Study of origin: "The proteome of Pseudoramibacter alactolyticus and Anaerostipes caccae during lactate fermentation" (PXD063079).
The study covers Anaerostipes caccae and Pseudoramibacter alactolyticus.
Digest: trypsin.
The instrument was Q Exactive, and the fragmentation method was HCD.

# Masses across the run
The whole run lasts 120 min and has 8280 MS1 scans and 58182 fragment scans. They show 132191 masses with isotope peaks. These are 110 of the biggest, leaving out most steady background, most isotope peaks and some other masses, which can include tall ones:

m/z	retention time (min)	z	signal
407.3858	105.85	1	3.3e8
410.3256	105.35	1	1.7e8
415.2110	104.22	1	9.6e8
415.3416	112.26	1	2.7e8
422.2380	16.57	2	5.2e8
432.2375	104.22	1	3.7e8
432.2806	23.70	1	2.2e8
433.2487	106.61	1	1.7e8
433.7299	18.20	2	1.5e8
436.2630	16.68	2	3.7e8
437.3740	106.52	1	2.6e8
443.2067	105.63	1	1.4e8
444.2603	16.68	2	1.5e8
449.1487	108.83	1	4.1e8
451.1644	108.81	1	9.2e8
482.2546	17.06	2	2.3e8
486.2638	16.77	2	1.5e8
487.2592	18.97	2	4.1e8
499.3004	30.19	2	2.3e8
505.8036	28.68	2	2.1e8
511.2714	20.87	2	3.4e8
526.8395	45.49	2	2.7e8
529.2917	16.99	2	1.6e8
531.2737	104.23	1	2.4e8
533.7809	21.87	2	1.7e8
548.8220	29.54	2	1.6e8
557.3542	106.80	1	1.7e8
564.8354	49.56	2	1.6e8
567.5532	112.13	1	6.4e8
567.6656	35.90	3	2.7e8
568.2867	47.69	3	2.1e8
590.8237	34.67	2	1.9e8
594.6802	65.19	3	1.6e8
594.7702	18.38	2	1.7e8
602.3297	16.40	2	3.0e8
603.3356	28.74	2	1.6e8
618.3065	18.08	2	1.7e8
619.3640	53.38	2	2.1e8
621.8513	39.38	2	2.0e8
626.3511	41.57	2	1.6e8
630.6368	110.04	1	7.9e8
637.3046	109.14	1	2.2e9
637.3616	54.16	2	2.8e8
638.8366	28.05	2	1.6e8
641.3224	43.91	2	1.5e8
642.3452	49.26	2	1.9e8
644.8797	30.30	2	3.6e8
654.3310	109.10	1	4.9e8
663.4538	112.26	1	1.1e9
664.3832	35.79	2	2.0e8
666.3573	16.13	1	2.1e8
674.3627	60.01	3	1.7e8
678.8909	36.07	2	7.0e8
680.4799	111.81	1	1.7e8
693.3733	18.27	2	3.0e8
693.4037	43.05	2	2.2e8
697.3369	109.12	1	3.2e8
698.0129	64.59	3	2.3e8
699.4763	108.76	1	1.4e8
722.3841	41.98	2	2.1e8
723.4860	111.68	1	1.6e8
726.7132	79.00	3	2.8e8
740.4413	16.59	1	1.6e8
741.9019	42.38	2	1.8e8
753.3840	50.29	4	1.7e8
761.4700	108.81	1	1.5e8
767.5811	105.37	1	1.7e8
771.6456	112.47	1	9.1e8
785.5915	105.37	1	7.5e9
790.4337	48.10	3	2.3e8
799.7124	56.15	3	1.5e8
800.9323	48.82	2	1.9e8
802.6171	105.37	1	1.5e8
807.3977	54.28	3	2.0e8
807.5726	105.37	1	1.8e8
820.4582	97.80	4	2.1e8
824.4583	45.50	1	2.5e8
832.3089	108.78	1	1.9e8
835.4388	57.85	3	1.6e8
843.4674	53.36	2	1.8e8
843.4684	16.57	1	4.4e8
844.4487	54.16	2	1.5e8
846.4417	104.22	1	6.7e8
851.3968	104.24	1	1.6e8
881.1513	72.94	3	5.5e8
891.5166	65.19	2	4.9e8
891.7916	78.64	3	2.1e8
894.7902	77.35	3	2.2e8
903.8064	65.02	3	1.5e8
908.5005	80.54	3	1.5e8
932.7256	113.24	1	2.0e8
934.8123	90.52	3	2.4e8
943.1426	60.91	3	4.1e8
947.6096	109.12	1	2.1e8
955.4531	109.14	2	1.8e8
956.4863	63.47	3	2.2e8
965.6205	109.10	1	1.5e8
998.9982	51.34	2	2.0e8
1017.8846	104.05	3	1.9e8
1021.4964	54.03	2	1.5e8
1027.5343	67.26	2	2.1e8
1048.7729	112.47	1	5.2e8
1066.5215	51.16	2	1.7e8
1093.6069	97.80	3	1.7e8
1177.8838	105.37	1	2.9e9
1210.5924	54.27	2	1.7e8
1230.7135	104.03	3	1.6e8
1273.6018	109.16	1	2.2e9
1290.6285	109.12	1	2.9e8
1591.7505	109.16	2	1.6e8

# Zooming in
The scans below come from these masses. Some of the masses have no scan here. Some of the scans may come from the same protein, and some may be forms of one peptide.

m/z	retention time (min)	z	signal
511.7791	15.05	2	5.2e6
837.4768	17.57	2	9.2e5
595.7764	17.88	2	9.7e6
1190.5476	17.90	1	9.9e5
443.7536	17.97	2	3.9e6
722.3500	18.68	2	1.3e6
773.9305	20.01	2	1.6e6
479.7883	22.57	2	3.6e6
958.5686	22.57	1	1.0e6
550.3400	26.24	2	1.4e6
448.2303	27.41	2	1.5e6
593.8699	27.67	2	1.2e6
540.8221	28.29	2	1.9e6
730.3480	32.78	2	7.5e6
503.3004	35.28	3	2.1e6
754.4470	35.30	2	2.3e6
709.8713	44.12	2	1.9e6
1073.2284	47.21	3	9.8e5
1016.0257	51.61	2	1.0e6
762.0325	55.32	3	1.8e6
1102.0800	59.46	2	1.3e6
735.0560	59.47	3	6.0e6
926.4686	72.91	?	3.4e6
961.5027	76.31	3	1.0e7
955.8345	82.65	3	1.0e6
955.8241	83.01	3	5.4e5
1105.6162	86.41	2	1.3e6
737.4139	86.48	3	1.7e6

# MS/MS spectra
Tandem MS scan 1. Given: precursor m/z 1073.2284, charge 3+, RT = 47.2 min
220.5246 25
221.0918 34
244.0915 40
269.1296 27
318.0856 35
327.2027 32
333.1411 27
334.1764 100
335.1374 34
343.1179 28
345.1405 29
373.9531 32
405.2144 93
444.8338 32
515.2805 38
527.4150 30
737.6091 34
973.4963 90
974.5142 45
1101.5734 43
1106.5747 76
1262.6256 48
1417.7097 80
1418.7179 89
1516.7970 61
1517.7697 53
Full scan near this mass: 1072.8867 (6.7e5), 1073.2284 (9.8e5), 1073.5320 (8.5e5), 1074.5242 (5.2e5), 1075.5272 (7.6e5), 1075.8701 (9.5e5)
Shortlist:
#1 GYIAIEDNKPDAIN(deam)AIVGVC(cam)KGDDAVEVIR at M+2 - 50%
#2 GYIAIEDNKPDAINAIVGVC(cam)KGDDAVEVIR at M+3 - 40%
Either deamidation, or the instrument picked a heavier isotope.
Peaks accounted for, assuming the first:
220.5246 25 ?
221.0918 34 b2
244.0915 40 ?
269.1296 27 ?
318.0856 35 ?
327.2027 32 ?
333.1411 27 ?
334.1764 100 b3
335.1374 34 ?
343.1179 28 ?
345.1405 29 ?
373.9531 32 ?
405.2144 93 b4
444.8338 32 ?
515.2805 38 ?
527.4150 30 ?
737.6091 34 ?
973.4963 90 y9
974.5142 45 ?
1101.5734 43 b10
1106.5747 76 y21 2+
1262.6256 48 ?
1417.7097 80 y13
1418.7179 89 y13 isotope
1516.7970 61 y14
1517.7697 53 ?

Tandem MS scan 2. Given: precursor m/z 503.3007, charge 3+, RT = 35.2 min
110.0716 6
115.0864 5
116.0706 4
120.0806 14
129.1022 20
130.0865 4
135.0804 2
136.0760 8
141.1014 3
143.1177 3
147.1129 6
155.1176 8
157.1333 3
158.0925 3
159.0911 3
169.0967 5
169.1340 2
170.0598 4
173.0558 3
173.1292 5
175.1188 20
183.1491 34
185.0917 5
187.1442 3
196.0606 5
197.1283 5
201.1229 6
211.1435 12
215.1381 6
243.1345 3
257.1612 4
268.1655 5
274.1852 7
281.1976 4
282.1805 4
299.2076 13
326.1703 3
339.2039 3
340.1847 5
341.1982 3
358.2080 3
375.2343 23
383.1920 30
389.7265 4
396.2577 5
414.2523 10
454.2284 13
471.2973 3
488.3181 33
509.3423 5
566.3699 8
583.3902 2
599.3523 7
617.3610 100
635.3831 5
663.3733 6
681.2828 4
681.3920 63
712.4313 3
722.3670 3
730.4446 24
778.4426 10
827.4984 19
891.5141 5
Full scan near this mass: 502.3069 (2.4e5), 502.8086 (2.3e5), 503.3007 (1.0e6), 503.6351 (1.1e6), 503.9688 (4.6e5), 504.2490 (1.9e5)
Shortlist:
#1 KVAPLGDPIEITVR - 99%
Peaks accounted for:
110.0716 6 ?
115.0864 5 ?
116.0706 4 ?
120.0806 14 ?
129.1022 20 ?
130.0865 4 ?
135.0804 2 ?
136.0760 8 ?
141.1014 3 b3-H2O 2+
143.1177 3 ?
147.1129 6 ?
155.1176 8 ?
157.1333 3 ?
158.0925 3 y1-NH3
159.0911 3 ?
169.0967 5 internal AP
169.1340 2 ?
170.0598 4 ?
173.0558 3 internal GD
173.1292 5 internal TV-CO
175.1188 20 y1
183.1491 34 ?
185.0917 5 ?
187.1442 3 internal IT-CO
196.0606 5 ?
197.1283 5 internal IT-H2O
201.1229 6 internal TV
211.1435 12 b2-NH3
215.1381 6 internal IT
243.1345 3 internal IE
257.1612 4 y2-NH3
268.1655 5 internal VAP
274.1852 7 y2
281.1976 4 b3-H2O
282.1805 4 b3-NH3
299.2076 13 b3
326.1703 3 internal DPI
339.2039 3 internal APLG
340.1847 5 internal PIE
341.1982 3 b7 2+
358.2080 3 y3-NH3
375.2343 23 y3
383.1920 30 internal PLGD
389.7265 4 b8 2+
396.2577 5 b4
414.2523 10 y7 2+
454.2284 13 ?
471.2973 3 y4-NH3
488.3181 33 y4
509.3423 5 b5
566.3699 8 b6
583.3902 2 ?
599.3523 7 y5-H2O
617.3610 100 y5
635.3831 5 ?
663.3733 6 ?
681.2828 4 ?
681.3920 63 b7
712.4313 3 y6-H2O
722.3670 3 ?
730.4446 24 y6
778.4426 10 b8
827.4984 19 y7
891.5141 5 ?

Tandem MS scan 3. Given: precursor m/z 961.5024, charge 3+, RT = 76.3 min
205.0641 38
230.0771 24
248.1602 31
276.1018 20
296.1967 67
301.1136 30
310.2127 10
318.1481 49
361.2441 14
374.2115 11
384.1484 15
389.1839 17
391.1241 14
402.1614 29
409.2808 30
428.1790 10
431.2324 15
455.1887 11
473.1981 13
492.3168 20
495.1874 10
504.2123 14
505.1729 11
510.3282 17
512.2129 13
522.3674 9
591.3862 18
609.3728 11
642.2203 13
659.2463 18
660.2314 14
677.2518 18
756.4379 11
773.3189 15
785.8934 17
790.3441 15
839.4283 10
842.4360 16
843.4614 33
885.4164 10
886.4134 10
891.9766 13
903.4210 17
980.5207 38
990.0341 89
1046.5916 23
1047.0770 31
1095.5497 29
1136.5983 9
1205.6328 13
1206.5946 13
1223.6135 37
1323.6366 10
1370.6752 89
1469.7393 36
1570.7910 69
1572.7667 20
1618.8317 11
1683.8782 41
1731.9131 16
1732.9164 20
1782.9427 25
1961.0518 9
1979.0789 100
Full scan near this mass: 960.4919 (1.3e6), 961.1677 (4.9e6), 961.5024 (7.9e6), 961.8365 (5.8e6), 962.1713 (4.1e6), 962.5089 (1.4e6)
Shortlist:
#1 TANDAGM(ox)IIPVVITVFQDHSFTFITK at M+1 - 99%
Peaks accounted for:
205.0641 38 internal GM(ox)
230.0771 24 internal ND
248.1602 31 y2
276.1018 20 internal AGM(ox)
296.1967 67 internal PVV
301.1136 30 internal AND
310.2127 10 internal IPV
318.1481 49 internal GM(ox)I
361.2441 14 y3
374.2115 11 internal M(ox)II
384.1484 15 b4-H2O
389.1839 17 internal AGM(ox)I
391.1241 14 ?
402.1614 29 b4
409.2808 30 internal IPVV
428.1790 10 ?
431.2324 15 internal GM(ox)II
455.1887 11 b5-H2O
473.1981 13 b5
492.3168 20 ?
495.1874 10 ?
504.2123 14 ?
505.1729 11 ?
510.3282 17 internal PVVIT
512.2129 13 b6-H2O
522.3674 9 ?
591.3862 18 ?
609.3728 11 ?
642.2203 13 ?
659.2463 18 b7-H2O
660.2314 14 b7-NH3
677.2518 18 b7
756.4379 11 y6
773.3189 15 b8-NH3
785.8934 17 y13 2+
790.3441 15 b8
839.4283 10 b9-CH4SO
842.4360 16 y14 2+
843.4614 33 y7
885.4164 10 b9-H2O
886.4134 10 b9-H2O isotope
891.9766 13 y15 2+
903.4210 17 b9
980.5207 38 y8
990.0341 89 y17 2+
1046.5916 23 y18 2+
1047.0770 31 ?
1095.5497 29 y9
1136.5983 9 ?
1205.6328 13 ?
1206.5946 13 y10-NH3
1223.6135 37 y10
1323.6366 10 ?
1370.6752 89 y11
1469.7393 36 y12
1570.7910 69 y13
1572.7667 20 ?
1618.8317 11 ?
1683.8782 41 y14
1731.9131 16 ?
1732.9164 20 ?
1782.9427 25 y15
1961.0518 9 y17-H2O
1979.0789 100 y17

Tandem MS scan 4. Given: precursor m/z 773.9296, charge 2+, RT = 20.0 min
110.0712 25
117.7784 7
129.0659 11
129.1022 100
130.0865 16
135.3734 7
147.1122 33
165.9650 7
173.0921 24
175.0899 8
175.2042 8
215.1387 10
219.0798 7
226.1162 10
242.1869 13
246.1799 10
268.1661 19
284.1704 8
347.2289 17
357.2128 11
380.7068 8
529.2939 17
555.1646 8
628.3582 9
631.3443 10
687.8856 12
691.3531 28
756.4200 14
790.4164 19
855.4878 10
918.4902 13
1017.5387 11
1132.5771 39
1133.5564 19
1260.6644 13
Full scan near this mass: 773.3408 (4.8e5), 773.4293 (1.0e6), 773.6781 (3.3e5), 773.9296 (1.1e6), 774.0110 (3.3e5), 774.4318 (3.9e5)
Shortlist:
#1 ATLKDVQVGDTATVK at M+1 - 99%
Peaks accounted for:
110.0712 25 ?
117.7784 7 ?
129.0659 11 ?
129.1022 100 y1-H2O
130.0865 16 y1-NH3
135.3734 7 ?
147.1122 33 y1
165.9650 7 ?
173.0921 24 b2
175.0899 8 ?
175.2042 8 ?
215.1387 10 internal TL
219.0798 7 ?
226.1162 10 ?
242.1869 13 internal LK
246.1799 10 y2
268.1661 19 b3-H2O
284.1704 8 ?
347.2289 17 y3
357.2128 11 internal LKD
380.7068 8 ?
529.2939 17 b5
555.1646 8 ?
628.3582 9 b6
631.3443 10 ?
687.8856 12 ?
691.3531 28 y7
756.4200 14 b7
790.4164 19 y8
855.4878 10 b8
918.4902 13 y9
1017.5387 11 y10
1132.5771 39 y11
1133.5564 19 ?
1260.6644 13 y12

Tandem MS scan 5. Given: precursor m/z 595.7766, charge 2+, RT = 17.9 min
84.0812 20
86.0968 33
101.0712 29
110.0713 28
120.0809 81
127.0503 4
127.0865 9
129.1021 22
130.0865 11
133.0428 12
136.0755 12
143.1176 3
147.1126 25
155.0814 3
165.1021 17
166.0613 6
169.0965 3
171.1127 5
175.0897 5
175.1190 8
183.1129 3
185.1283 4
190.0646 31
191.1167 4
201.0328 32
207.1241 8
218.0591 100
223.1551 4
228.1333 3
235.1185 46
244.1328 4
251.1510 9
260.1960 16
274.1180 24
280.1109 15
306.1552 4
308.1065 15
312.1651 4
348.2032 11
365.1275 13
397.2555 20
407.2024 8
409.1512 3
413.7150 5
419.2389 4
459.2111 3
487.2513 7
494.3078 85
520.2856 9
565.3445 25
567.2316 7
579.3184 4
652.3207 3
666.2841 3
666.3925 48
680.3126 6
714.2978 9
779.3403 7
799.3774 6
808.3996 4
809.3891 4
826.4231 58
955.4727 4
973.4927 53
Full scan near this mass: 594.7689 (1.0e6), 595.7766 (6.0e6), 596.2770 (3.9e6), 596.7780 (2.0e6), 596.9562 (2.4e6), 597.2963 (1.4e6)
Shortlist:
#1 GC(cam)FC(cam)TAPHIK - 99%
Peaks accounted for:
84.0812 20 imm K-NH3
86.0968 33 imm L/I
101.0712 29 ?
110.0713 28 imm H
120.0809 81 imm F
127.0503 4 ?
127.0865 9 ?
129.1021 22 y1-H2O
130.0865 11 y1-NH3
133.0428 12 imm C(cam)
136.0755 12 ?
143.1176 3 ?
147.1126 25 y1
155.0814 3 ?
165.1021 17 ?
166.0613 6 ?
169.0965 3 internal AP
171.1127 5 ?
175.0897 5 ?
175.1190 8 ?
183.1129 3 ?
185.1283 4 ?
190.0646 31 a2
191.1167 4 ?
201.0328 32 ?
207.1241 8 internal PH-CO
218.0591 100 b2
223.1551 4 internal HI-CO
228.1333 3 ?
235.1185 46 internal PH
244.1328 4 ?
251.1510 9 internal HI
260.1960 16 y2
274.1180 24 ?
280.1109 15 internal C(cam)F-CO
306.1552 4 internal APH
308.1065 15 internal C(cam)F
312.1651 4 ?
348.2032 11 internal PHI
365.1275 13 b3
397.2555 20 y3
407.2024 8 internal TAPH
409.1512 3 internal FC(cam)T
413.7150 5 y7 2+
419.2389 4 internal APHI
459.2111 3 ?
487.2513 7 y8 2+
494.3078 85 y4
520.2856 9 ?
565.3445 25 y5
567.2316 7 ?
579.3184 4 ?
652.3207 3 ?
666.2841 3 ?
666.3925 48 y6
680.3126 6 ?
714.2978 9 ?
779.3403 7 ?
799.3774 6 ?
808.3996 4 ?
809.3891 4 y7-NH3
826.4231 58 y7
955.4727 4 y8-H2O
973.4927 53 y8

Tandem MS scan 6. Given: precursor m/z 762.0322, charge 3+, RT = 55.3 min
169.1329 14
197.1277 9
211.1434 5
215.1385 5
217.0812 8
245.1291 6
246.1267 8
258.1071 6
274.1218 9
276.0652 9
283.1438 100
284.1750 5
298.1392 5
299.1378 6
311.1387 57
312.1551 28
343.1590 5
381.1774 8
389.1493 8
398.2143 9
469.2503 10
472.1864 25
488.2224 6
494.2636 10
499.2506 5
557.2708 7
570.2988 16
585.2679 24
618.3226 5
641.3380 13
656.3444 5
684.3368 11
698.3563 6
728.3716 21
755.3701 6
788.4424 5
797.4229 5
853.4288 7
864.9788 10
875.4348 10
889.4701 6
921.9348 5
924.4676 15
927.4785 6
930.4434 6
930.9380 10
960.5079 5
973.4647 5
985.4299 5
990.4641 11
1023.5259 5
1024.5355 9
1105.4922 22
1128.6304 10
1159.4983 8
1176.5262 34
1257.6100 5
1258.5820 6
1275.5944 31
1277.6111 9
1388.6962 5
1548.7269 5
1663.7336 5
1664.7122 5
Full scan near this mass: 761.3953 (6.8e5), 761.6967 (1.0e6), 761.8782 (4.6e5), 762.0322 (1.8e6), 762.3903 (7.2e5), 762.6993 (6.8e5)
Shortlist: no peptide assigned

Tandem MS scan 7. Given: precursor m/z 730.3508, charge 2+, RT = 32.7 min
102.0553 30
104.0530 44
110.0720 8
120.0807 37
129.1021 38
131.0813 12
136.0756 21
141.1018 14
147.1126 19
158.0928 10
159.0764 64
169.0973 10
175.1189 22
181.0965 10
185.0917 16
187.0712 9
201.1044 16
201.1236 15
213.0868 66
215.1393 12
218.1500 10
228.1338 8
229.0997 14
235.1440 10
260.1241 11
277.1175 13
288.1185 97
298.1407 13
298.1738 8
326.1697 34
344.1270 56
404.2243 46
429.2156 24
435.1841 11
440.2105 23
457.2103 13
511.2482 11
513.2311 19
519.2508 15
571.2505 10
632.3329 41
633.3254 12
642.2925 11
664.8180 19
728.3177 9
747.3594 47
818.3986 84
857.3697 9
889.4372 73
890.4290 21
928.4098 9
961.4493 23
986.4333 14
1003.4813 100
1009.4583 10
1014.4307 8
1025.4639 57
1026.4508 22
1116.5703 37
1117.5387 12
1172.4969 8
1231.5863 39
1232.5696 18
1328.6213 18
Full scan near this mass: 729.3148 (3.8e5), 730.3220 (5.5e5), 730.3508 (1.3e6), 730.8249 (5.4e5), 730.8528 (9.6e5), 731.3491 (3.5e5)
Shortlist:
#1 MPDLNAADIDSAAR - 90%
Peaks accounted for:
102.0553 30 ?
104.0530 44 imm M
110.0720 8 ?
120.0807 37 ?
129.1021 38 ?
131.0813 12 ?
136.0756 21 ?
141.1018 14 ?
147.1126 19 ?
158.0928 10 y1-NH3
159.0764 64 ?
169.0973 10 ?
175.1189 22 y1
181.0965 10 ?
185.0917 16 internal PD-CO
187.0712 9 internal AD
201.1044 16 a2
201.1236 15 ?
213.0868 66 internal PD
215.1393 12 ?
218.1500 10 ?
228.1338 8 internal LN
229.0997 14 b2
235.1440 10 ?
260.1241 11 ?
277.1175 13 ?
288.1185 97 ?
298.1407 13 ?
298.1738 8 ?
326.1697 34 internal PDL
344.1270 56 b3
404.2243 46 y4
429.2156 24 a4
435.1841 11 ?
440.2105 23 internal PDLN
457.2103 13 b4
511.2482 11 internal PDLNA
513.2311 19 ?
519.2508 15 y5
571.2505 10 b5
632.3329 41 y6
633.3254 12 ?
642.2925 11 b6
664.8180 19 y13 2+
728.3177 9 ?
747.3594 47 y7
818.3986 84 y8
857.3697 9 ?
889.4372 73 y9
890.4290 21 ?
928.4098 9 ?
961.4493 23 ?
986.4333 14 ?
1003.4813 100 y10
1009.4583 10 ?
1014.4307 8 ?
1025.4639 57 ?
1026.4508 22 ?
1116.5703 37 y11
1117.5387 12 ?
1172.4969 8 ?
1231.5863 39 y12
1232.5696 18 ?
1328.6213 18 y13
Likely co-fragmented peptide: TGEFPAEM(ox)YEAAK, 2+, precursor 730.33. Ions: y1 (147.1126); b2 (159.0764); y2 (218.1500); b3 (288.1185); b4 (435.1841); y7 (857.3697); y8 (928.4098); y9 (1025.4639)

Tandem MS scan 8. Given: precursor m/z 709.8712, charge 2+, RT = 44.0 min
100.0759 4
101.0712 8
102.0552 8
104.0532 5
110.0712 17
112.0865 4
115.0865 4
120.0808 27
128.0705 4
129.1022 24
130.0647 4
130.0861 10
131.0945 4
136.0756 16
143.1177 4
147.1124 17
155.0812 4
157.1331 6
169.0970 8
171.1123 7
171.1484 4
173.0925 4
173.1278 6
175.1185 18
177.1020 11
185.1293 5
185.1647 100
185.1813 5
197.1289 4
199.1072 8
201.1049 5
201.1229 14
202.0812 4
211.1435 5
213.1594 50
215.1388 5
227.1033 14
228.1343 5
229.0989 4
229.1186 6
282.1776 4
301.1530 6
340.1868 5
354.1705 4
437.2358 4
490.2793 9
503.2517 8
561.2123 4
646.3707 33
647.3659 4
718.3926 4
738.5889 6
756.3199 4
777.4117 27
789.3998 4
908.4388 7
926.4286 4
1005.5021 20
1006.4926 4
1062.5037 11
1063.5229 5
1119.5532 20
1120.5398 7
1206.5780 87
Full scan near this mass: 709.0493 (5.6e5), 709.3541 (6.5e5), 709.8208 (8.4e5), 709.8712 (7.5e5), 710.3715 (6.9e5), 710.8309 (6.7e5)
Shortlist:
#1 VISGGPMMGVAMLR - 99%
Peaks accounted for:
100.0759 4 ?
101.0712 8 ?
102.0552 8 ?
104.0532 5 imm M
110.0712 17 ?
112.0865 4 imm R-NH3
115.0865 4 ?
120.0808 27 ?
128.0705 4 ?
129.1022 24 ?
130.0647 4 ?
130.0861 10 ?
131.0945 4 ?
136.0756 16 ?
143.1177 4 internal VA-CO
147.1124 17 ?
155.0812 4 internal GP
157.1331 6 ?
169.0970 8 ?
171.1123 7 internal VA
171.1484 4 ?
173.0925 4 ?
173.1278 6 internal IS-CO
175.1185 18 y1
177.1020 11 ?
185.1293 5 ?
185.1647 100 a2
185.1813 5 ?
197.1289 4 ?
199.1072 8 ?
201.1049 5 internal PM-CO
201.1229 14 internal IS
202.0812 4 internal SGG
211.1435 5 ?
213.1594 50 b2
215.1388 5 ?
227.1033 14 ?
228.1343 5 internal GVA
229.0989 4 internal PM
229.1186 6 ?
282.1776 4 b3-H2O
301.1530 6 ?
340.1868 5 ?
354.1705 4 ?
437.2358 4 ?
490.2793 9 y4
503.2517 8 y9 2+
561.2123 4 ?
646.3707 33 y6
647.3659 4 ?
718.3926 4 ?
738.5889 6 ?
756.3199 4 ?
777.4117 27 y7
789.3998 4 ?
908.4388 7 ?
926.4286 4 ?
1005.5021 20 y9
1006.4926 4 ?
1062.5037 11 ?
1063.5229 5 ?
1119.5532 20 y11
1120.5398 7 ?
1206.5780 87 y12

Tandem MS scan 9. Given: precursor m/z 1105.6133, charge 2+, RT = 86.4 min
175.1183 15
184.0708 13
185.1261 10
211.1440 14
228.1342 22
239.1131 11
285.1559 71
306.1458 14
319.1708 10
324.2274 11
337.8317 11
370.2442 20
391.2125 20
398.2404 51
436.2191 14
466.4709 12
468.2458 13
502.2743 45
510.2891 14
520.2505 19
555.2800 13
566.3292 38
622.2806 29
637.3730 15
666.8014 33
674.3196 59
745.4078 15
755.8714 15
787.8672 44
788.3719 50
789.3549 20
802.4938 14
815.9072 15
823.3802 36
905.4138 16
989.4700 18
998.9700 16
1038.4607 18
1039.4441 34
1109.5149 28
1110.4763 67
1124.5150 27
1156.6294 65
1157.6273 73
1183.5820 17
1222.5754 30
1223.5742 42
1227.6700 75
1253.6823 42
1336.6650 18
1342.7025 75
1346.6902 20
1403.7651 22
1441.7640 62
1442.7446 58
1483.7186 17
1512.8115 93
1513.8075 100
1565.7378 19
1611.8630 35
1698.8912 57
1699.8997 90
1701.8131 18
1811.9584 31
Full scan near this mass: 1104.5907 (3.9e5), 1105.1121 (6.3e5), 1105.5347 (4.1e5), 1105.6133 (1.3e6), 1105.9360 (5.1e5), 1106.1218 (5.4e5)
Shortlist:
#1 GINIISVAVDAPQEVISALSGR at M+1 - 99%
Peaks accounted for:
175.1183 15 y1
184.0708 13 ?
185.1261 10 ?
211.1440 14 ?
228.1342 22 ?
239.1131 11 ?
285.1559 71 b3
306.1458 14 ?
319.1708 10 y3
324.2274 11 ?
337.8317 11 ?
370.2442 20 a4
391.2125 20 ?
398.2404 51 b4
436.2191 14 ?
466.4709 12 ?
468.2458 13 ?
502.2743 45 ?
510.2891 14 ?
520.2505 19 ?
555.2800 13 ?
566.3292 38 ?
622.2806 29 ?
637.3730 15 ?
666.8014 33 ?
674.3196 59 ?
745.4078 15 ?
755.8714 15 ?
787.8672 44 ?
788.3719 50 ?
789.3549 20 ?
802.4938 14 y8
815.9072 15 ?
823.3802 36 ?
905.4138 16 ?
989.4700 18 ?
998.9700 16 ?
1038.4607 18 ?
1039.4441 34 ?
1109.5149 28 ?
1110.4763 67 ?
1124.5150 27 ?
1156.6294 65 y11
1157.6273 73 y11 isotope
1183.5820 17 ?
1222.5754 30 ?
1223.5742 42 ?
1227.6700 75 y12
1253.6823 42 ?
1336.6650 18 ?
1342.7025 75 y13
1346.6902 20 ?
1403.7651 22 ?
1441.7640 62 y14
1442.7446 58 ?
1483.7186 17 ?
1512.8115 93 y15
1513.8075 100 y15 isotope
1565.7378 19 ?
1611.8630 35 y16
1698.8912 57 y17
1699.8997 90 y17 isotope
1701.8131 18 ?
1811.9584 31 y18

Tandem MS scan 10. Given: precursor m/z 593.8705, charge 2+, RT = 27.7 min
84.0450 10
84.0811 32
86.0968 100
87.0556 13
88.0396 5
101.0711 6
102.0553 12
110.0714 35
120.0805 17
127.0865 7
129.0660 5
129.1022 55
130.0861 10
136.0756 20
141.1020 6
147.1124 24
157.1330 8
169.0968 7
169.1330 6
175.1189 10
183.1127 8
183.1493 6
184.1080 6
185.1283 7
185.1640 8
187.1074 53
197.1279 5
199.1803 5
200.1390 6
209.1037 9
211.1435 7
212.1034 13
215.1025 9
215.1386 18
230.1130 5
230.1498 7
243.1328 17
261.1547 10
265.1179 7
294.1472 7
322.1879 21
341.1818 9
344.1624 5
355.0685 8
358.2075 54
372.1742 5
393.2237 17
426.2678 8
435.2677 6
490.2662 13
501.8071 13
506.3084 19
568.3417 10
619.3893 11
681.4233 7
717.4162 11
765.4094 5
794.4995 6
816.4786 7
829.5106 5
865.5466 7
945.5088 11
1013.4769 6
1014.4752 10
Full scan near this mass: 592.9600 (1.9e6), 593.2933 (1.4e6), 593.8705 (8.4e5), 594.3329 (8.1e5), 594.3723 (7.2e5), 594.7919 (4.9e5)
Shortlist:
#1 LAHAILPIPNK - 99%
Peaks accounted for:
84.0450 10 ?
84.0811 32 imm K-NH3
86.0968 100 imm L/I
87.0556 13 imm N
88.0396 5 ?
101.0711 6 ?
102.0553 12 ?
110.0714 35 imm H
120.0805 17 ?
127.0865 7 ?
129.0660 5 ?
129.1022 55 y1-H2O
130.0861 10 y1-NH3
136.0756 20 ?
141.1020 6 ?
147.1124 24 y1
157.1330 8 a2
169.0968 7 ?
169.1330 6 ?
175.1189 10 ?
183.1127 8 ?
183.1493 6 internal LP-CO
184.1080 6 internal PN-CO
185.1283 7 b2
185.1640 8 ?
187.1074 53 ?
197.1279 5 ?
199.1803 5 ?
200.1390 6 ?
209.1037 9 internal AH
211.1435 7 internal LP
212.1034 13 internal PN
215.1025 9 ?
215.1386 18 ?
230.1130 5 ?
230.1498 7 ?
243.1328 17 ?
261.1547 10 y2
265.1179 7 ?
294.1472 7 ?
322.1879 21 b3
341.1818 9 y3-NH3
344.1624 5 ?
355.0685 8 ?
358.2075 54 y3
372.1742 5 ?
393.2237 17 b4
426.2678 8 ?
435.2677 6 internal HAIL
490.2662 13 ?
501.8071 13 y9 2+
506.3084 19 b5
568.3417 10 y5
619.3893 11 b6
681.4233 7 y6
717.4162 11 ?
765.4094 5 ?
794.4995 6 ?
816.4786 7 ?
829.5106 5 ?
865.5466 7 y8
945.5088 11 ?
1013.4769 6 ?
1014.4752 10 ?

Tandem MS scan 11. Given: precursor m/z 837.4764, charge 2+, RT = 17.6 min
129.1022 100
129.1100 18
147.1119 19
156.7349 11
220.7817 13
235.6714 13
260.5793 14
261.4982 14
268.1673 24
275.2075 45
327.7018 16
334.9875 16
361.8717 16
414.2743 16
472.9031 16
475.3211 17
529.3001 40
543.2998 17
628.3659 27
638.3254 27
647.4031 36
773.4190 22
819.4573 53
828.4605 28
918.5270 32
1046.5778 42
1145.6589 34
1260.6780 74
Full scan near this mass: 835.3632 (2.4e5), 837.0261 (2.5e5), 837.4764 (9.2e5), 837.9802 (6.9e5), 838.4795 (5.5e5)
Shortlist:
#1 ATLKDVQVGDTATVKK - 99%
Peaks accounted for:
129.1022 100 y1-H2O
129.1100 18 ?
147.1119 19 y1
156.7349 11 ?
220.7817 13 ?
235.6714 13 ?
260.5793 14 ?
261.4982 14 ?
268.1673 24 b3-H2O
275.2075 45 y2
327.7018 16 ?
334.9875 16 ?
361.8717 16 ?
414.2743 16 b4
472.9031 16 ?
475.3211 17 y4
529.3001 40 b5
543.2998 17 ?
628.3659 27 b6
638.3254 27 ?
647.4031 36 y6
773.4190 22 ?
819.4573 53 y8
828.4605 28 precursor-H2O 2+
918.5270 32 y9
1046.5778 42 y10
1145.6589 34 y11
1260.6780 74 y12

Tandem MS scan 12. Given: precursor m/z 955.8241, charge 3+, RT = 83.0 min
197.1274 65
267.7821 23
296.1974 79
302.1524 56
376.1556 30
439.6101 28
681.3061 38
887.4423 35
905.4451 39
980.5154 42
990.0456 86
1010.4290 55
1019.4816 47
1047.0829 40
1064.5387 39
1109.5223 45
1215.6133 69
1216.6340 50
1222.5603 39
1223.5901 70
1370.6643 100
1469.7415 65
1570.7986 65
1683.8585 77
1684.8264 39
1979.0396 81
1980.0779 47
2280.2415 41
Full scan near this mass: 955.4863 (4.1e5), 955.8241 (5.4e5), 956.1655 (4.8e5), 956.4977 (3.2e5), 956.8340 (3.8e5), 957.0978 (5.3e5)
Shortlist:
#1 TANDAGMIIPVVITVFQDHSFTFITK - 90%
Peaks accounted for:
197.1274 65 internal PV
267.7821 23 ?
296.1974 79 internal PVV
302.1524 56 internal GMI
376.1556 30 ?
439.6101 28 ?
681.3061 38 ?
887.4423 35 b9
905.4451 39 ?
980.5154 42 y8
990.0456 86 y17 2+
1010.4290 55 ?
1019.4816 47 ?
1047.0829 40 ?
1064.5387 39 ?
1109.5223 45 ?
1215.6133 69 ?
1216.6340 50 ?
1222.5603 39 ?
1223.5901 70 y10
1370.6643 100 y11
1469.7415 65 y12
1570.7986 65 y13
1683.8585 77 y14
1684.8264 39 ?
1979.0396 81 y17
1980.0779 47 ?
2280.2415 41 ?

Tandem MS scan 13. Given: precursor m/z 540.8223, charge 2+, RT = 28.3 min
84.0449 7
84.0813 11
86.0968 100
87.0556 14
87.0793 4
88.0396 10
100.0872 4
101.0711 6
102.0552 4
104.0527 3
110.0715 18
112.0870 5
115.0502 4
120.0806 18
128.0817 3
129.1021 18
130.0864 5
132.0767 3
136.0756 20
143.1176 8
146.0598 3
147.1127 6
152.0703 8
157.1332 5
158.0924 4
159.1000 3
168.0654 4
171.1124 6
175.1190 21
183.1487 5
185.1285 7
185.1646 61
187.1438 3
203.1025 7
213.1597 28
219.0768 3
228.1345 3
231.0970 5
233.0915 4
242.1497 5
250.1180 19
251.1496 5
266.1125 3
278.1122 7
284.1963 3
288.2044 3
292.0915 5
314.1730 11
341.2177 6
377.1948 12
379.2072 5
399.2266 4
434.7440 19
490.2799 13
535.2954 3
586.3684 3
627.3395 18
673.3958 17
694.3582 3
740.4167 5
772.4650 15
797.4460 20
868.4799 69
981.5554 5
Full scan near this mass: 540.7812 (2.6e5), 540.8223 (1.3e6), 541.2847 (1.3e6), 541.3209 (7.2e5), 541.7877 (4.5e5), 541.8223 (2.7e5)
Shortlist:
#1 VIAGLHIAMR - 99%
Peaks accounted for:
84.0449 7 ?
84.0813 11 ?
86.0968 100 imm L/I
87.0556 14 ?
87.0793 4 ?
88.0396 10 ?
100.0872 4 ?
101.0711 6 ?
102.0552 4 ?
104.0527 3 imm M
110.0715 18 imm H
112.0870 5 imm R-NH3
115.0502 4 ?
120.0806 18 ?
128.0817 3 ?
129.1021 18 ?
130.0864 5 ?
132.0767 3 ?
136.0756 20 ?
143.1176 8 internal GL-CO
146.0598 3 ?
147.1127 6 ?
152.0703 8 ?
157.1332 5 internal IA-CO
158.0924 4 y1-NH3
159.1000 3 ?
168.0654 4 ?
171.1124 6 internal GL
175.1190 21 y1
183.1487 5 ?
185.1285 7 internal IA
185.1646 61 a2
187.1438 3 ?
203.1025 7 ?
213.1597 28 b2
219.0768 3 ?
228.1345 3 ?
231.0970 5 ?
233.0915 4 ?
242.1497 5 internal IAG
250.1180 19 ?
251.1496 5 internal LH
266.1125 3 ?
278.1122 7 ?
284.1963 3 b3
288.2044 3 ?
292.0915 5 ?
314.1730 11 y5 2+
341.2177 6 b4
377.1948 12 y3
379.2072 5 internal AGLH
399.2266 4 y7 2+
434.7440 19 y8 2+
490.2799 13 y4
535.2954 3 ?
586.3684 3 ?
627.3395 18 y5
673.3958 17 ?
694.3582 3 ?
740.4167 5 y6
772.4650 15 ?
797.4460 20 y7
868.4799 69 y8
981.5554 5 y9

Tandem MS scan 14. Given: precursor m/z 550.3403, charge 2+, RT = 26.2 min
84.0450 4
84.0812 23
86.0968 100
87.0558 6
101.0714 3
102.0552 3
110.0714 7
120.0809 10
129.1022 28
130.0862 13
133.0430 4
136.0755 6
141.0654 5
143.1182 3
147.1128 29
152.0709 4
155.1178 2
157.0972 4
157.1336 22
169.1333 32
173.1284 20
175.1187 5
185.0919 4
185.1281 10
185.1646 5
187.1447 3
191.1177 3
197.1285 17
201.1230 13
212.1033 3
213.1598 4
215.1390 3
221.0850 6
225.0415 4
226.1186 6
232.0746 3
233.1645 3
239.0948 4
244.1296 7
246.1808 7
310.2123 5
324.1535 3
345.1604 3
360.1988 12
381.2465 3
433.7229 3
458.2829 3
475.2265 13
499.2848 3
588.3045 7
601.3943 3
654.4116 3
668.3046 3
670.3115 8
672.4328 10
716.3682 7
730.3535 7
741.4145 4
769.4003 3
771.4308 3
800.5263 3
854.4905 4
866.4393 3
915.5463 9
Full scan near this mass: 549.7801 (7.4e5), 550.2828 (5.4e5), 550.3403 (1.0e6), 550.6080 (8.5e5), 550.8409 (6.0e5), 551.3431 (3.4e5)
Shortlist:
#1 QKEIIEIVK - 30%
Peaks accounted for:
84.0450 4 imm E-H2O
84.0812 23 imm K-NH3
86.0968 100 imm L/I
87.0558 6 ?
101.0714 3 a1
102.0552 3 imm E
110.0714 7 ?
120.0809 10 ?
129.1022 28 y1-H2O
130.0862 13 y1-NH3
133.0430 4 ?
136.0755 6 ?
141.0654 5 ?
143.1182 3 ?
147.1128 29 y1
152.0709 4 ?
155.1178 2 ?
157.0972 4 ?
157.1336 22 ?
169.1333 32 ?
173.1284 20 ?
175.1187 5 ?
185.0919 4 ?
185.1281 10 ?
185.1646 5 ?
187.1447 3 ?
191.1177 3 ?
197.1285 17 ?
201.1230 13 ?
212.1033 3 ?
213.1598 4 ?
215.1390 3 ?
221.0850 6 ?
225.0415 4 ?
226.1186 6 ?
232.0746 3 ?
233.1645 3 ?
239.0948 4 ?
244.1296 7 ?
246.1808 7 y2
310.2123 5 ?
324.1535 3 ?
345.1604 3 ?
360.1988 12 ?
381.2465 3 ?
433.7229 3 ?
458.2829 3 ?
475.2265 13 ?
499.2848 3 b4
588.3045 7 ?
601.3943 3 y5
654.4116 3 ?
668.3046 3 ?
670.3115 8 ?
672.4328 10 ?
716.3682 7 ?
730.3535 7 ?
741.4145 4 b6
769.4003 3 ?
771.4308 3 ?
800.5263 3 ?
854.4905 4 b7
866.4393 3 ?
915.5463 9 ?

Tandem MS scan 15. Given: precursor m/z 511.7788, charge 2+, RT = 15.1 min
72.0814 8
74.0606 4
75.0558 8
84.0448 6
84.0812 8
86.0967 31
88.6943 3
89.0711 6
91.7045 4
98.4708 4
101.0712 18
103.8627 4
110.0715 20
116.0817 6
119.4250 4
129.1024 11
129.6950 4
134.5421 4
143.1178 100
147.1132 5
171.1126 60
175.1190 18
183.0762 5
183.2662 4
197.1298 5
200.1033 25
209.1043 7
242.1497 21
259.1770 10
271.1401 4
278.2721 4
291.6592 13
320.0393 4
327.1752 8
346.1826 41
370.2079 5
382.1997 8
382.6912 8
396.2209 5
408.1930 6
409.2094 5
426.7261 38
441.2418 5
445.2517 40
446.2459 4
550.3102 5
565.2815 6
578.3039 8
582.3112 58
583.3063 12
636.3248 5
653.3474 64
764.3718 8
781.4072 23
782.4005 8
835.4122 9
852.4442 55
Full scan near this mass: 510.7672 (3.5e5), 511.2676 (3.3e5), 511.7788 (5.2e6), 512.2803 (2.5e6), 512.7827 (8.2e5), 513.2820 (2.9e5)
Shortlist:
#1 GIAQAHVGNR - 99%
Peaks accounted for:
72.0814 8 imm V
74.0606 4 ?
75.0558 8 ?
84.0448 6 imm Q-NH3
84.0812 8 ?
86.0967 31 imm L/I
88.6943 3 ?
89.0711 6 ?
91.7045 4 ?
98.4708 4 ?
101.0712 18 imm Q
103.8627 4 ?
110.0715 20 imm H
116.0817 6 ?
119.4250 4 ?
129.1024 11 ?
129.6950 4 ?
134.5421 4 ?
143.1178 100 a2
147.1132 5 ?
171.1126 60 b2
175.1190 18 y1
183.0762 5 ?
183.2662 4 ?
197.1298 5 ?
200.1033 25 internal AQ
209.1043 7 internal AH
242.1497 21 b3
259.1770 10 ?
271.1401 4 internal AQA
278.2721 4 ?
291.6592 13 y5 2+
320.0393 4 ?
327.1752 8 y6 2+
346.1826 41 y3
370.2079 5 b4
382.1997 8 ?
382.6912 8 y7-NH3 2+
396.2209 5 ?
408.1930 6 ?
409.2094 5 ?
426.7261 38 y8 2+
441.2418 5 b5
445.2517 40 y4
446.2459 4 ?
550.3102 5 a6
565.2815 6 y5-NH3
578.3039 8 b6
582.3112 58 y5
583.3063 12 ?
636.3248 5 y6-NH3
653.3474 64 y6
764.3718 8 y7-NH3
781.4072 23 y7
782.4005 8 ?
835.4122 9 y8-NH3
852.4442 55 y8

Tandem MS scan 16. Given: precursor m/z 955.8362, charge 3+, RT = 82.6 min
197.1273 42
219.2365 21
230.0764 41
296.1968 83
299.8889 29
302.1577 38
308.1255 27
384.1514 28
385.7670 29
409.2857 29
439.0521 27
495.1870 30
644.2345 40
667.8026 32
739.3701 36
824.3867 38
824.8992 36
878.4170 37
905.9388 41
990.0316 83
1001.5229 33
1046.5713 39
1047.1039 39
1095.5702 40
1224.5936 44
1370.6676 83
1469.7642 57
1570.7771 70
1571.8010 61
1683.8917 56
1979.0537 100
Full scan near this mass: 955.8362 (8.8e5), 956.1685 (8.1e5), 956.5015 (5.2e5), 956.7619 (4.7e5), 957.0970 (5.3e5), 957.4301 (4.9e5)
The same precursor as scan 12 and at about the same time. Recurring here: that scan's y11, y13, y17 and y17 2+.
Shortlist:
#1 TANDAGMIIPVVITVFQDHSFTFITK - 60%
Peaks accounted for:
197.1273 42 internal PV
219.2365 21 ?
230.0764 41 internal ND
296.1968 83 internal PVV
299.8889 29 ?
302.1577 38 ?
308.1255 27 ?
384.1514 28 b4-H2O
385.7670 29 ?
409.2857 29 ?
439.0521 27 ?
495.1870 30 ?
644.2345 40 b7-NH3
667.8026 32 ?
739.3701 36 ?
824.3867 38 ?
824.8992 36 ?
878.4170 37 ?
905.9388 41 ?
990.0316 83 y17 2+
1001.5229 33 ?
1046.5713 39 y18 2+
1047.1039 39 ?
1095.5702 40 ?
1224.5936 44 ?
1370.6676 83 y11
1469.7642 57 ?
1570.7771 70 y13
1571.8010 61 ?
1683.8917 56 ?
1979.0537 100 y17

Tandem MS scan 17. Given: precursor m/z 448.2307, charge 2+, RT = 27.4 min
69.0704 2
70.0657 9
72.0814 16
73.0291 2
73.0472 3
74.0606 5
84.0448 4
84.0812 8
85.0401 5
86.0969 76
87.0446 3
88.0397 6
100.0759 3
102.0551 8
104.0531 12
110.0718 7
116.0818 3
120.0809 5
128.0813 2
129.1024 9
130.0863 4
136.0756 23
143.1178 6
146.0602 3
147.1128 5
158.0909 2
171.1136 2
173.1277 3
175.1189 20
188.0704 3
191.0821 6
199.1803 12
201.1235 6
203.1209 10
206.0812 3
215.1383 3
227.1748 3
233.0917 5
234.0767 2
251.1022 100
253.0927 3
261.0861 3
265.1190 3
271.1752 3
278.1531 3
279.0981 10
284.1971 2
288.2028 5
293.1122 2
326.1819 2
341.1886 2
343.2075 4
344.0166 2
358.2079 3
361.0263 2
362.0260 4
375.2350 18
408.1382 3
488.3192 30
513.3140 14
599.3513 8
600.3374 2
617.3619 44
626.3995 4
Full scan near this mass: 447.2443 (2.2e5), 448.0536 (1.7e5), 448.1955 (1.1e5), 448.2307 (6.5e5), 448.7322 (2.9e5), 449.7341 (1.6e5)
Shortlist:
#1 DYELSLR - 99%
Peaks accounted for:
69.0704 2 ?
70.0657 9 ?
72.0814 16 ?
73.0291 2 ?
73.0472 3 ?
74.0606 5 ?
84.0448 4 imm E-H2O
84.0812 8 ?
85.0401 5 ?
86.0969 76 imm L/I
87.0446 3 ?
88.0397 6 a1
100.0759 3 ?
102.0551 8 imm E
104.0531 12 ?
110.0718 7 ?
116.0818 3 ?
120.0809 5 ?
128.0813 2 ?
129.1024 9 ?
130.0863 4 ?
136.0756 23 imm Y
143.1178 6 ?
146.0602 3 ?
147.1128 5 ?
158.0909 2 y1-NH3
171.1136 2 ?
173.1277 3 internal LS-CO
175.1189 20 y1
188.0704 3 ?
191.0821 6 ?
199.1803 12 ?
201.1235 6 internal LS
203.1209 10 ?
206.0812 3 ?
215.1383 3 ?
227.1748 3 ?
233.0917 5 ?
234.0767 2 ?
251.1022 100 a2
253.0927 3 ?
261.0861 3 b2-H2O
265.1190 3 internal YE-CO
271.1752 3 y2-NH3
278.1531 3 ?
279.0981 10 b2
284.1971 2 ?
288.2028 5 y2
293.1122 2 internal YE
326.1819 2 ?
341.1886 2 ?
343.2075 4 ?
344.0166 2 ?
358.2079 3 y3-NH3
361.0263 2 ?
362.0260 4 ?
375.2350 18 y3
408.1382 3 b3
488.3192 30 y4
513.3140 14 ?
599.3513 8 y5-H2O
600.3374 2 y5-NH3
617.3619 44 y5
626.3995 4 ?

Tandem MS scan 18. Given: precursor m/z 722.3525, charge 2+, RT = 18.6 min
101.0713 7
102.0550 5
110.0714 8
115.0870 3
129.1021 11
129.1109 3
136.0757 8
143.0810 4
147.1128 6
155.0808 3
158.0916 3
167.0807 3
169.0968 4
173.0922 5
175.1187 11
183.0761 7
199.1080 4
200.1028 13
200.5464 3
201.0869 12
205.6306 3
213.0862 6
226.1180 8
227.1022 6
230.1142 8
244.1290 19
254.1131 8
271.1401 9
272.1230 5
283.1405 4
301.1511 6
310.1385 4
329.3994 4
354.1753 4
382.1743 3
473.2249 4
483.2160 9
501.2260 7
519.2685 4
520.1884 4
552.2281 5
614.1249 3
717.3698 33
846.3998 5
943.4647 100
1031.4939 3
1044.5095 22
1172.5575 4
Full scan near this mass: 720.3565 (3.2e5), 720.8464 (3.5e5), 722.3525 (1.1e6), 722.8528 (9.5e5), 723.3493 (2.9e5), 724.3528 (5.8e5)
Shortlist:
#1 EAAQTPEPTAC(cam)IR - 99%
Peaks accounted for:
101.0713 7 imm Q
102.0550 5 a1
110.0714 8 ?
115.0870 3 internal AA-CO
129.1021 11 ?
129.1109 3 ?
136.0757 8 ?
143.0810 4 internal AA
147.1128 6 ?
155.0808 3 ?
158.0916 3 y1-NH3
167.0807 3 ?
169.0968 4 ?
173.0922 5 a2
175.1187 11 y1
183.0761 7 b2-H2O
199.1080 4 internal TP
200.1028 13 internal AQ
200.5464 3 ?
201.0869 12 b2
205.6306 3 ?
213.0862 6 ?
226.1180 8 ?
227.1022 6 internal PE
230.1142 8 internal QT
244.1290 19 a3
254.1131 8 b3-H2O
271.1401 9 internal AAQ
272.1230 5 b3
283.1405 4 internal AQT-H2O
301.1511 6 internal AQT
310.1385 4 ?
329.3994 4 ?
354.1753 4 ?
382.1743 3 b4-H2O
473.2249 4 ?
483.2160 9 b5-H2O
501.2260 7 b5
519.2685 4 y4
520.1884 4 ?
552.2281 5 ?
614.1249 3 ?
717.3698 33 y6
846.3998 5 y7
943.4647 100 y8
1031.4939 3 ?
1044.5095 22 y9
1172.5575 4 y10

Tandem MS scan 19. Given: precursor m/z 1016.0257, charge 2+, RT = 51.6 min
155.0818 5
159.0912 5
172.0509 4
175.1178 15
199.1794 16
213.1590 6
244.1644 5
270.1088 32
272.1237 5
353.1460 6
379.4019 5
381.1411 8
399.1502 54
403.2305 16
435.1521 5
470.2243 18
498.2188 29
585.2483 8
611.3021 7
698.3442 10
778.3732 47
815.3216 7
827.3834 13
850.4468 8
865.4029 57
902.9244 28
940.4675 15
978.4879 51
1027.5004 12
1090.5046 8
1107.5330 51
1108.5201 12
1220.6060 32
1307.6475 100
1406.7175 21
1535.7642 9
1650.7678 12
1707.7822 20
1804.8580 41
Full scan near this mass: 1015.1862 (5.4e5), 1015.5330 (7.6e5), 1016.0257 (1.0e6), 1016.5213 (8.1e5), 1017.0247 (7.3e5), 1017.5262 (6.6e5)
Shortlist:
#1 ILPGDEVSLELSPYDLDR - 90%
Peaks accounted for:
155.0818 5 internal PG
159.0912 5 ?
172.0509 4 ?
175.1178 15 y1
199.1794 16 a2
213.1590 6 ?
244.1644 5 ?
270.1088 32 internal PGD
272.1237 5 ?
353.1460 6 ?
379.4019 5 ?
381.1411 8 ?
399.1502 54 internal PGDE
403.2305 16 y3
435.1521 5 ?
470.2243 18 ?
498.2188 29 internal PGDEV
585.2483 8 internal PGDEVS
611.3021 7 ?
698.3442 10 ?
778.3732 47 y6
815.3216 7 ?
827.3834 13 ?
850.4468 8 ?
865.4029 57 y7
902.9244 28 y16 2+
940.4675 15 ?
978.4879 51 y8
1027.5004 12 ?
1090.5046 8 y9-NH3
1107.5330 51 y9
1108.5201 12 ?
1220.6060 32 y10
1307.6475 100 y11
1406.7175 21 y12
1535.7642 9 y13
1650.7678 12 y14
1707.7822 20 y15
1804.8580 41 y16

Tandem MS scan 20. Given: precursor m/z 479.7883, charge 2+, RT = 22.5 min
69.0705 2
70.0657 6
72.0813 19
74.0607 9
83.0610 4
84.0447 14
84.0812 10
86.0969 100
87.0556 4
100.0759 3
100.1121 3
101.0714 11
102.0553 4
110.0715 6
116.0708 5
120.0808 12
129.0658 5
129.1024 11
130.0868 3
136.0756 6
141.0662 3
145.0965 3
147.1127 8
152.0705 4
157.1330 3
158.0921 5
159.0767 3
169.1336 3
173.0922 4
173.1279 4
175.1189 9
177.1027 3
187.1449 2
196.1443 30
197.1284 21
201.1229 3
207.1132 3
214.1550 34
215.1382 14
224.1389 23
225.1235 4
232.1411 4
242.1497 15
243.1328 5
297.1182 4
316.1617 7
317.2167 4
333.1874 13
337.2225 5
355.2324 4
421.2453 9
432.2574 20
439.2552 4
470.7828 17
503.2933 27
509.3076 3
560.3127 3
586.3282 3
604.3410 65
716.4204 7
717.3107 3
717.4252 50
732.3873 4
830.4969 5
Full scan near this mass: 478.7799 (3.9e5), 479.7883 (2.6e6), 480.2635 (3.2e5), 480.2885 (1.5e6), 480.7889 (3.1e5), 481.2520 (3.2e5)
Shortlist:
#1 QLITAVTGR - 99%
Peaks accounted for:
69.0705 2 ?
70.0657 6 ?
72.0813 19 imm V
74.0607 9 imm T
83.0610 4 ?
84.0447 14 imm Q-NH3
84.0812 10 ?
86.0969 100 imm L/I
87.0556 4 ?
100.0759 3 ?
100.1121 3 ?
101.0714 11 a1
102.0553 4 ?
110.0715 6 ?
116.0708 5 ?
120.0808 12 ?
129.0658 5 ?
129.1024 11 ?
130.0868 3 ?
136.0756 6 ?
141.0662 3 internal TG-H2O
145.0965 3 internal TA-CO
147.1127 8 ?
152.0705 4 ?
157.1330 3 ?
158.0921 5 y1-NH3
159.0767 3 internal TG
169.1336 3 ?
173.0922 4 internal TA
173.1279 4 internal VT-CO
175.1189 9 y1
177.1027 3 ?
187.1449 2 internal IT-CO
196.1443 30 ?
197.1284 21 internal IT-H2O
201.1229 3 internal VT
207.1132 3 ?
214.1550 34 a2
215.1382 14 internal IT
224.1389 23 b2-H2O
225.1235 4 b2-NH3
232.1411 4 y2
242.1497 15 b2
243.1328 5 ?
297.1182 4 ?
316.1617 7 y3-NH3
317.2167 4 ?
333.1874 13 y3
337.2225 5 b3-H2O
355.2324 4 b3
421.2453 9 ?
432.2574 20 y4
439.2552 4 b4-NH3
470.7828 17 precursor-H2O 2+
503.2933 27 y5
509.3076 3 b5-H2O
560.3127 3 ?
586.3282 3 y6-H2O
604.3410 65 y6
716.4204 7 ?
717.3107 3 ?
717.4252 50 y7
732.3873 4 ?
830.4969 5 ?

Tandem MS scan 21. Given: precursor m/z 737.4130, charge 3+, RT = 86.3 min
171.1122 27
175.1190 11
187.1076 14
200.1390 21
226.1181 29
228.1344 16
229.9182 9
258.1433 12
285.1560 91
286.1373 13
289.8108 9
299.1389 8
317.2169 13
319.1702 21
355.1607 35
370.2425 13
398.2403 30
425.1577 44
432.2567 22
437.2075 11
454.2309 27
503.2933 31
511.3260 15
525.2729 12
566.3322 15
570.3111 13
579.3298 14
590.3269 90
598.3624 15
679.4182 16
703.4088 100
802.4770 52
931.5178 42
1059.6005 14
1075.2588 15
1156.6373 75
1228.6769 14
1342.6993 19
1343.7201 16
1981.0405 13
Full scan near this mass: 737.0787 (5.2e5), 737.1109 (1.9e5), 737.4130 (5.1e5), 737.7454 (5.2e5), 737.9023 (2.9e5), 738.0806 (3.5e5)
Shortlist:
#1 GINIISVAVDAPQEVISALSGR at M+1 - 99%
Peaks accounted for:
171.1122 27 b2
175.1190 11 y1
187.1076 14 internal SV
200.1390 21 internal IN-CO
226.1181 29 internal PQ
228.1344 16 internal IN
229.9182 9 ?
258.1433 12 internal SVA
285.1560 91 b3
286.1373 13 internal AVD
289.8108 9 ?
299.1389 8 ?
317.2169 13 ?
319.1702 21 y3
355.1607 35 internal PQE
370.2425 13 a4
398.2403 30 b4
425.1577 44 ?
432.2567 22 y4
437.2075 11 ?
454.2309 27 internal PQEV
503.2933 31 y5
511.3260 15 b5
525.2729 12 ?
566.3322 15 ?
570.3111 13 y11-NH3 2+
579.3298 14 ?
590.3269 90 y6
598.3624 15 b6
679.4182 16 b7-H2O
703.4088 100 y7
802.4770 52 y8
931.5178 42 y9
1059.6005 14 ?
1075.2588 15 ?
1156.6373 75 y11
1228.6769 14 ?
1342.6993 19 y13
1343.7201 16 ?
1981.0405 13 ?

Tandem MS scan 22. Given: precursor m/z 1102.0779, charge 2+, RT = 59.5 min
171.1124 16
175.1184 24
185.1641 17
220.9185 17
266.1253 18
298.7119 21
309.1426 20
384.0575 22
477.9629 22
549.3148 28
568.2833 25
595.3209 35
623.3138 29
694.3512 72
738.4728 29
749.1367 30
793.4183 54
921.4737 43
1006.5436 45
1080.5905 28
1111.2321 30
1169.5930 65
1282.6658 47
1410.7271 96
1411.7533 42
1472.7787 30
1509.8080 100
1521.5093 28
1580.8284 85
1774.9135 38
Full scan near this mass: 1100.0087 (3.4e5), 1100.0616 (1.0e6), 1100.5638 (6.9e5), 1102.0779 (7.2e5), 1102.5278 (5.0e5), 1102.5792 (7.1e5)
Shortlist:
#1 LSDIGHAVQLYAEAAGFSVVR - 90%
Peaks accounted for:
171.1124 16 internal IG
175.1184 24 y1
185.1641 17 ?
220.9185 17 ?
266.1253 18 internal GHA
298.7119 21 ?
309.1426 20 ?
384.0575 22 ?
477.9629 22 ?
549.3148 28 ?
568.2833 25 ?
595.3209 35 a6
623.3138 29 b6
694.3512 72 b7
738.4728 29 ?
749.1367 30 ?
793.4183 54 b8
921.4737 43 b9
1006.5436 45 y10
1080.5905 28 ?
1111.2321 30 ?
1169.5930 65 y11
1282.6658 47 y12
1410.7271 96 y13
1411.7533 42 ?
1472.7787 30 ?
1509.8080 100 y14
1521.5093 28 ?
1580.8284 85 y15
1774.9135 38 y17

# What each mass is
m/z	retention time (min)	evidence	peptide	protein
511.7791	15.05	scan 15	GIAQAHVGNR	map
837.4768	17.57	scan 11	ATLKDVQVGDTATVKK	FeoA domain protein (E6MGV2)
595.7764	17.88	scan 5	GC(cam)FC(cam)TAPHIK	MIP family channel protein (E6MGN7)
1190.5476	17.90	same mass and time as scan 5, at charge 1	GC(cam)FC(cam)TAPHIK	MIP family channel protein (E6MGN7)
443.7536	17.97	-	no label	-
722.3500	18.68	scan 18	EAAQTPEPTAC(cam)IR	rnfC
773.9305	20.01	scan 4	ATLKDVQVGDTATVK at M+1	FeoA domain protein (E6MGV2)
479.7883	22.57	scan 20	QLITAVTGR	rnfC
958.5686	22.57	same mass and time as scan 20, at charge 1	QLITAVTGR	rnfC
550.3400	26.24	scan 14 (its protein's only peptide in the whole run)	QKEIIEIVK (only a guess)	CBS domain protein (E6MEY2), if the peptide is right (rests on one peptide)
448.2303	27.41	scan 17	DYELSLR	FeoA domain protein (E6MGV2)
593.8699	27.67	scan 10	LAHAILPIPNK	MIP family channel protein (E6MGN7)
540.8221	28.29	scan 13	VIAGLHIAMR	rnfC
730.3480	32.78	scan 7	MPDLNAADIDSAAR	rplK
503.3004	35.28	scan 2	KVAPLGDPIEITVR	FeoA domain protein (E6MGV2)
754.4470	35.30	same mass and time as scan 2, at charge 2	KVAPLGDPIEITVR	FeoA domain protein (E6MGV2)
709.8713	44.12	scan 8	VISGGPMMGVAMLR	rnfC
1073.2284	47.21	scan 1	GYIAIEDNKPDAIN(deam)AIVGVC(cam)KGDDAVEVIR at M+2 (uncertain)	rnfC
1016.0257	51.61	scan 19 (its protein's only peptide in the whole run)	ILPGDEVSLELSPYDLDR	infA (rests on one peptide)
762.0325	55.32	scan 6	no label	-
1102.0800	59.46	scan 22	LSDIGHAVQLYAEAAGFSVVR	map
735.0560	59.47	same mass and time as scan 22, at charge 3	LSDIGHAVQLYAEAAGFSVVR	map
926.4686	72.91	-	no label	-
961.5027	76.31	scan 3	TANDAGM(ox)IIPVVITVFQDHSFTFITK at M+1	rplK
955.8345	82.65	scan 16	TANDAGMIIPVVITVFQDHSFTFITK (uncertain)	rplK, if the peptide is right
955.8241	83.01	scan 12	TANDAGMIIPVVITVFQDHSFTFITK	rplK
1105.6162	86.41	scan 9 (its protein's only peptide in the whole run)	GINIISVAVDAPQEVISALSGR at M+1	Putative iron-only hydrogenase system regulator (E6MDY6) (rests on one peptide)
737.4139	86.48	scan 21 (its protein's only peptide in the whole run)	GINIISVAVDAPQEVISALSGR at M+1	Putative iron-only hydrogenase system regulator (E6MDY6) (rests on one peptide)

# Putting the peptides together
- Scans 1, 8, 13, 18 and 20: 5 peptides of Ion-translocating oxidoreductase complex subunit C (rnfC, E6MFT2). These scans cover residues 148-157, 164-193, 205-213, 290-303 and 321-333 of its 410 residues.
- Scans 2, 4, 11 and 17: 4 peptides of FeoA domain protein (HMP0721_1235, E6MGV2). These scans cover residues 2-17 and 43-63 of its 73 residues.
- Scans 3, 7 and 12: 2 peptides of Large ribosomal subunit protein uL11 (rplK, E6MHT1). These scans cover residues 46-71 and 113-126 of its 141 residues. Scan 16 may belong here too.
- Scans 5 and 10: 2 peptides of MIP family channel protein (HMP0721_1170, E6MGN7). These scans cover residues 119-128 and 194-204 of its 237 residues.
- Scans 15 and 22: 2 peptides of Methionine aminopeptidase (map, E6MHK4). These scans cover residues 133-163 of its 250 residues.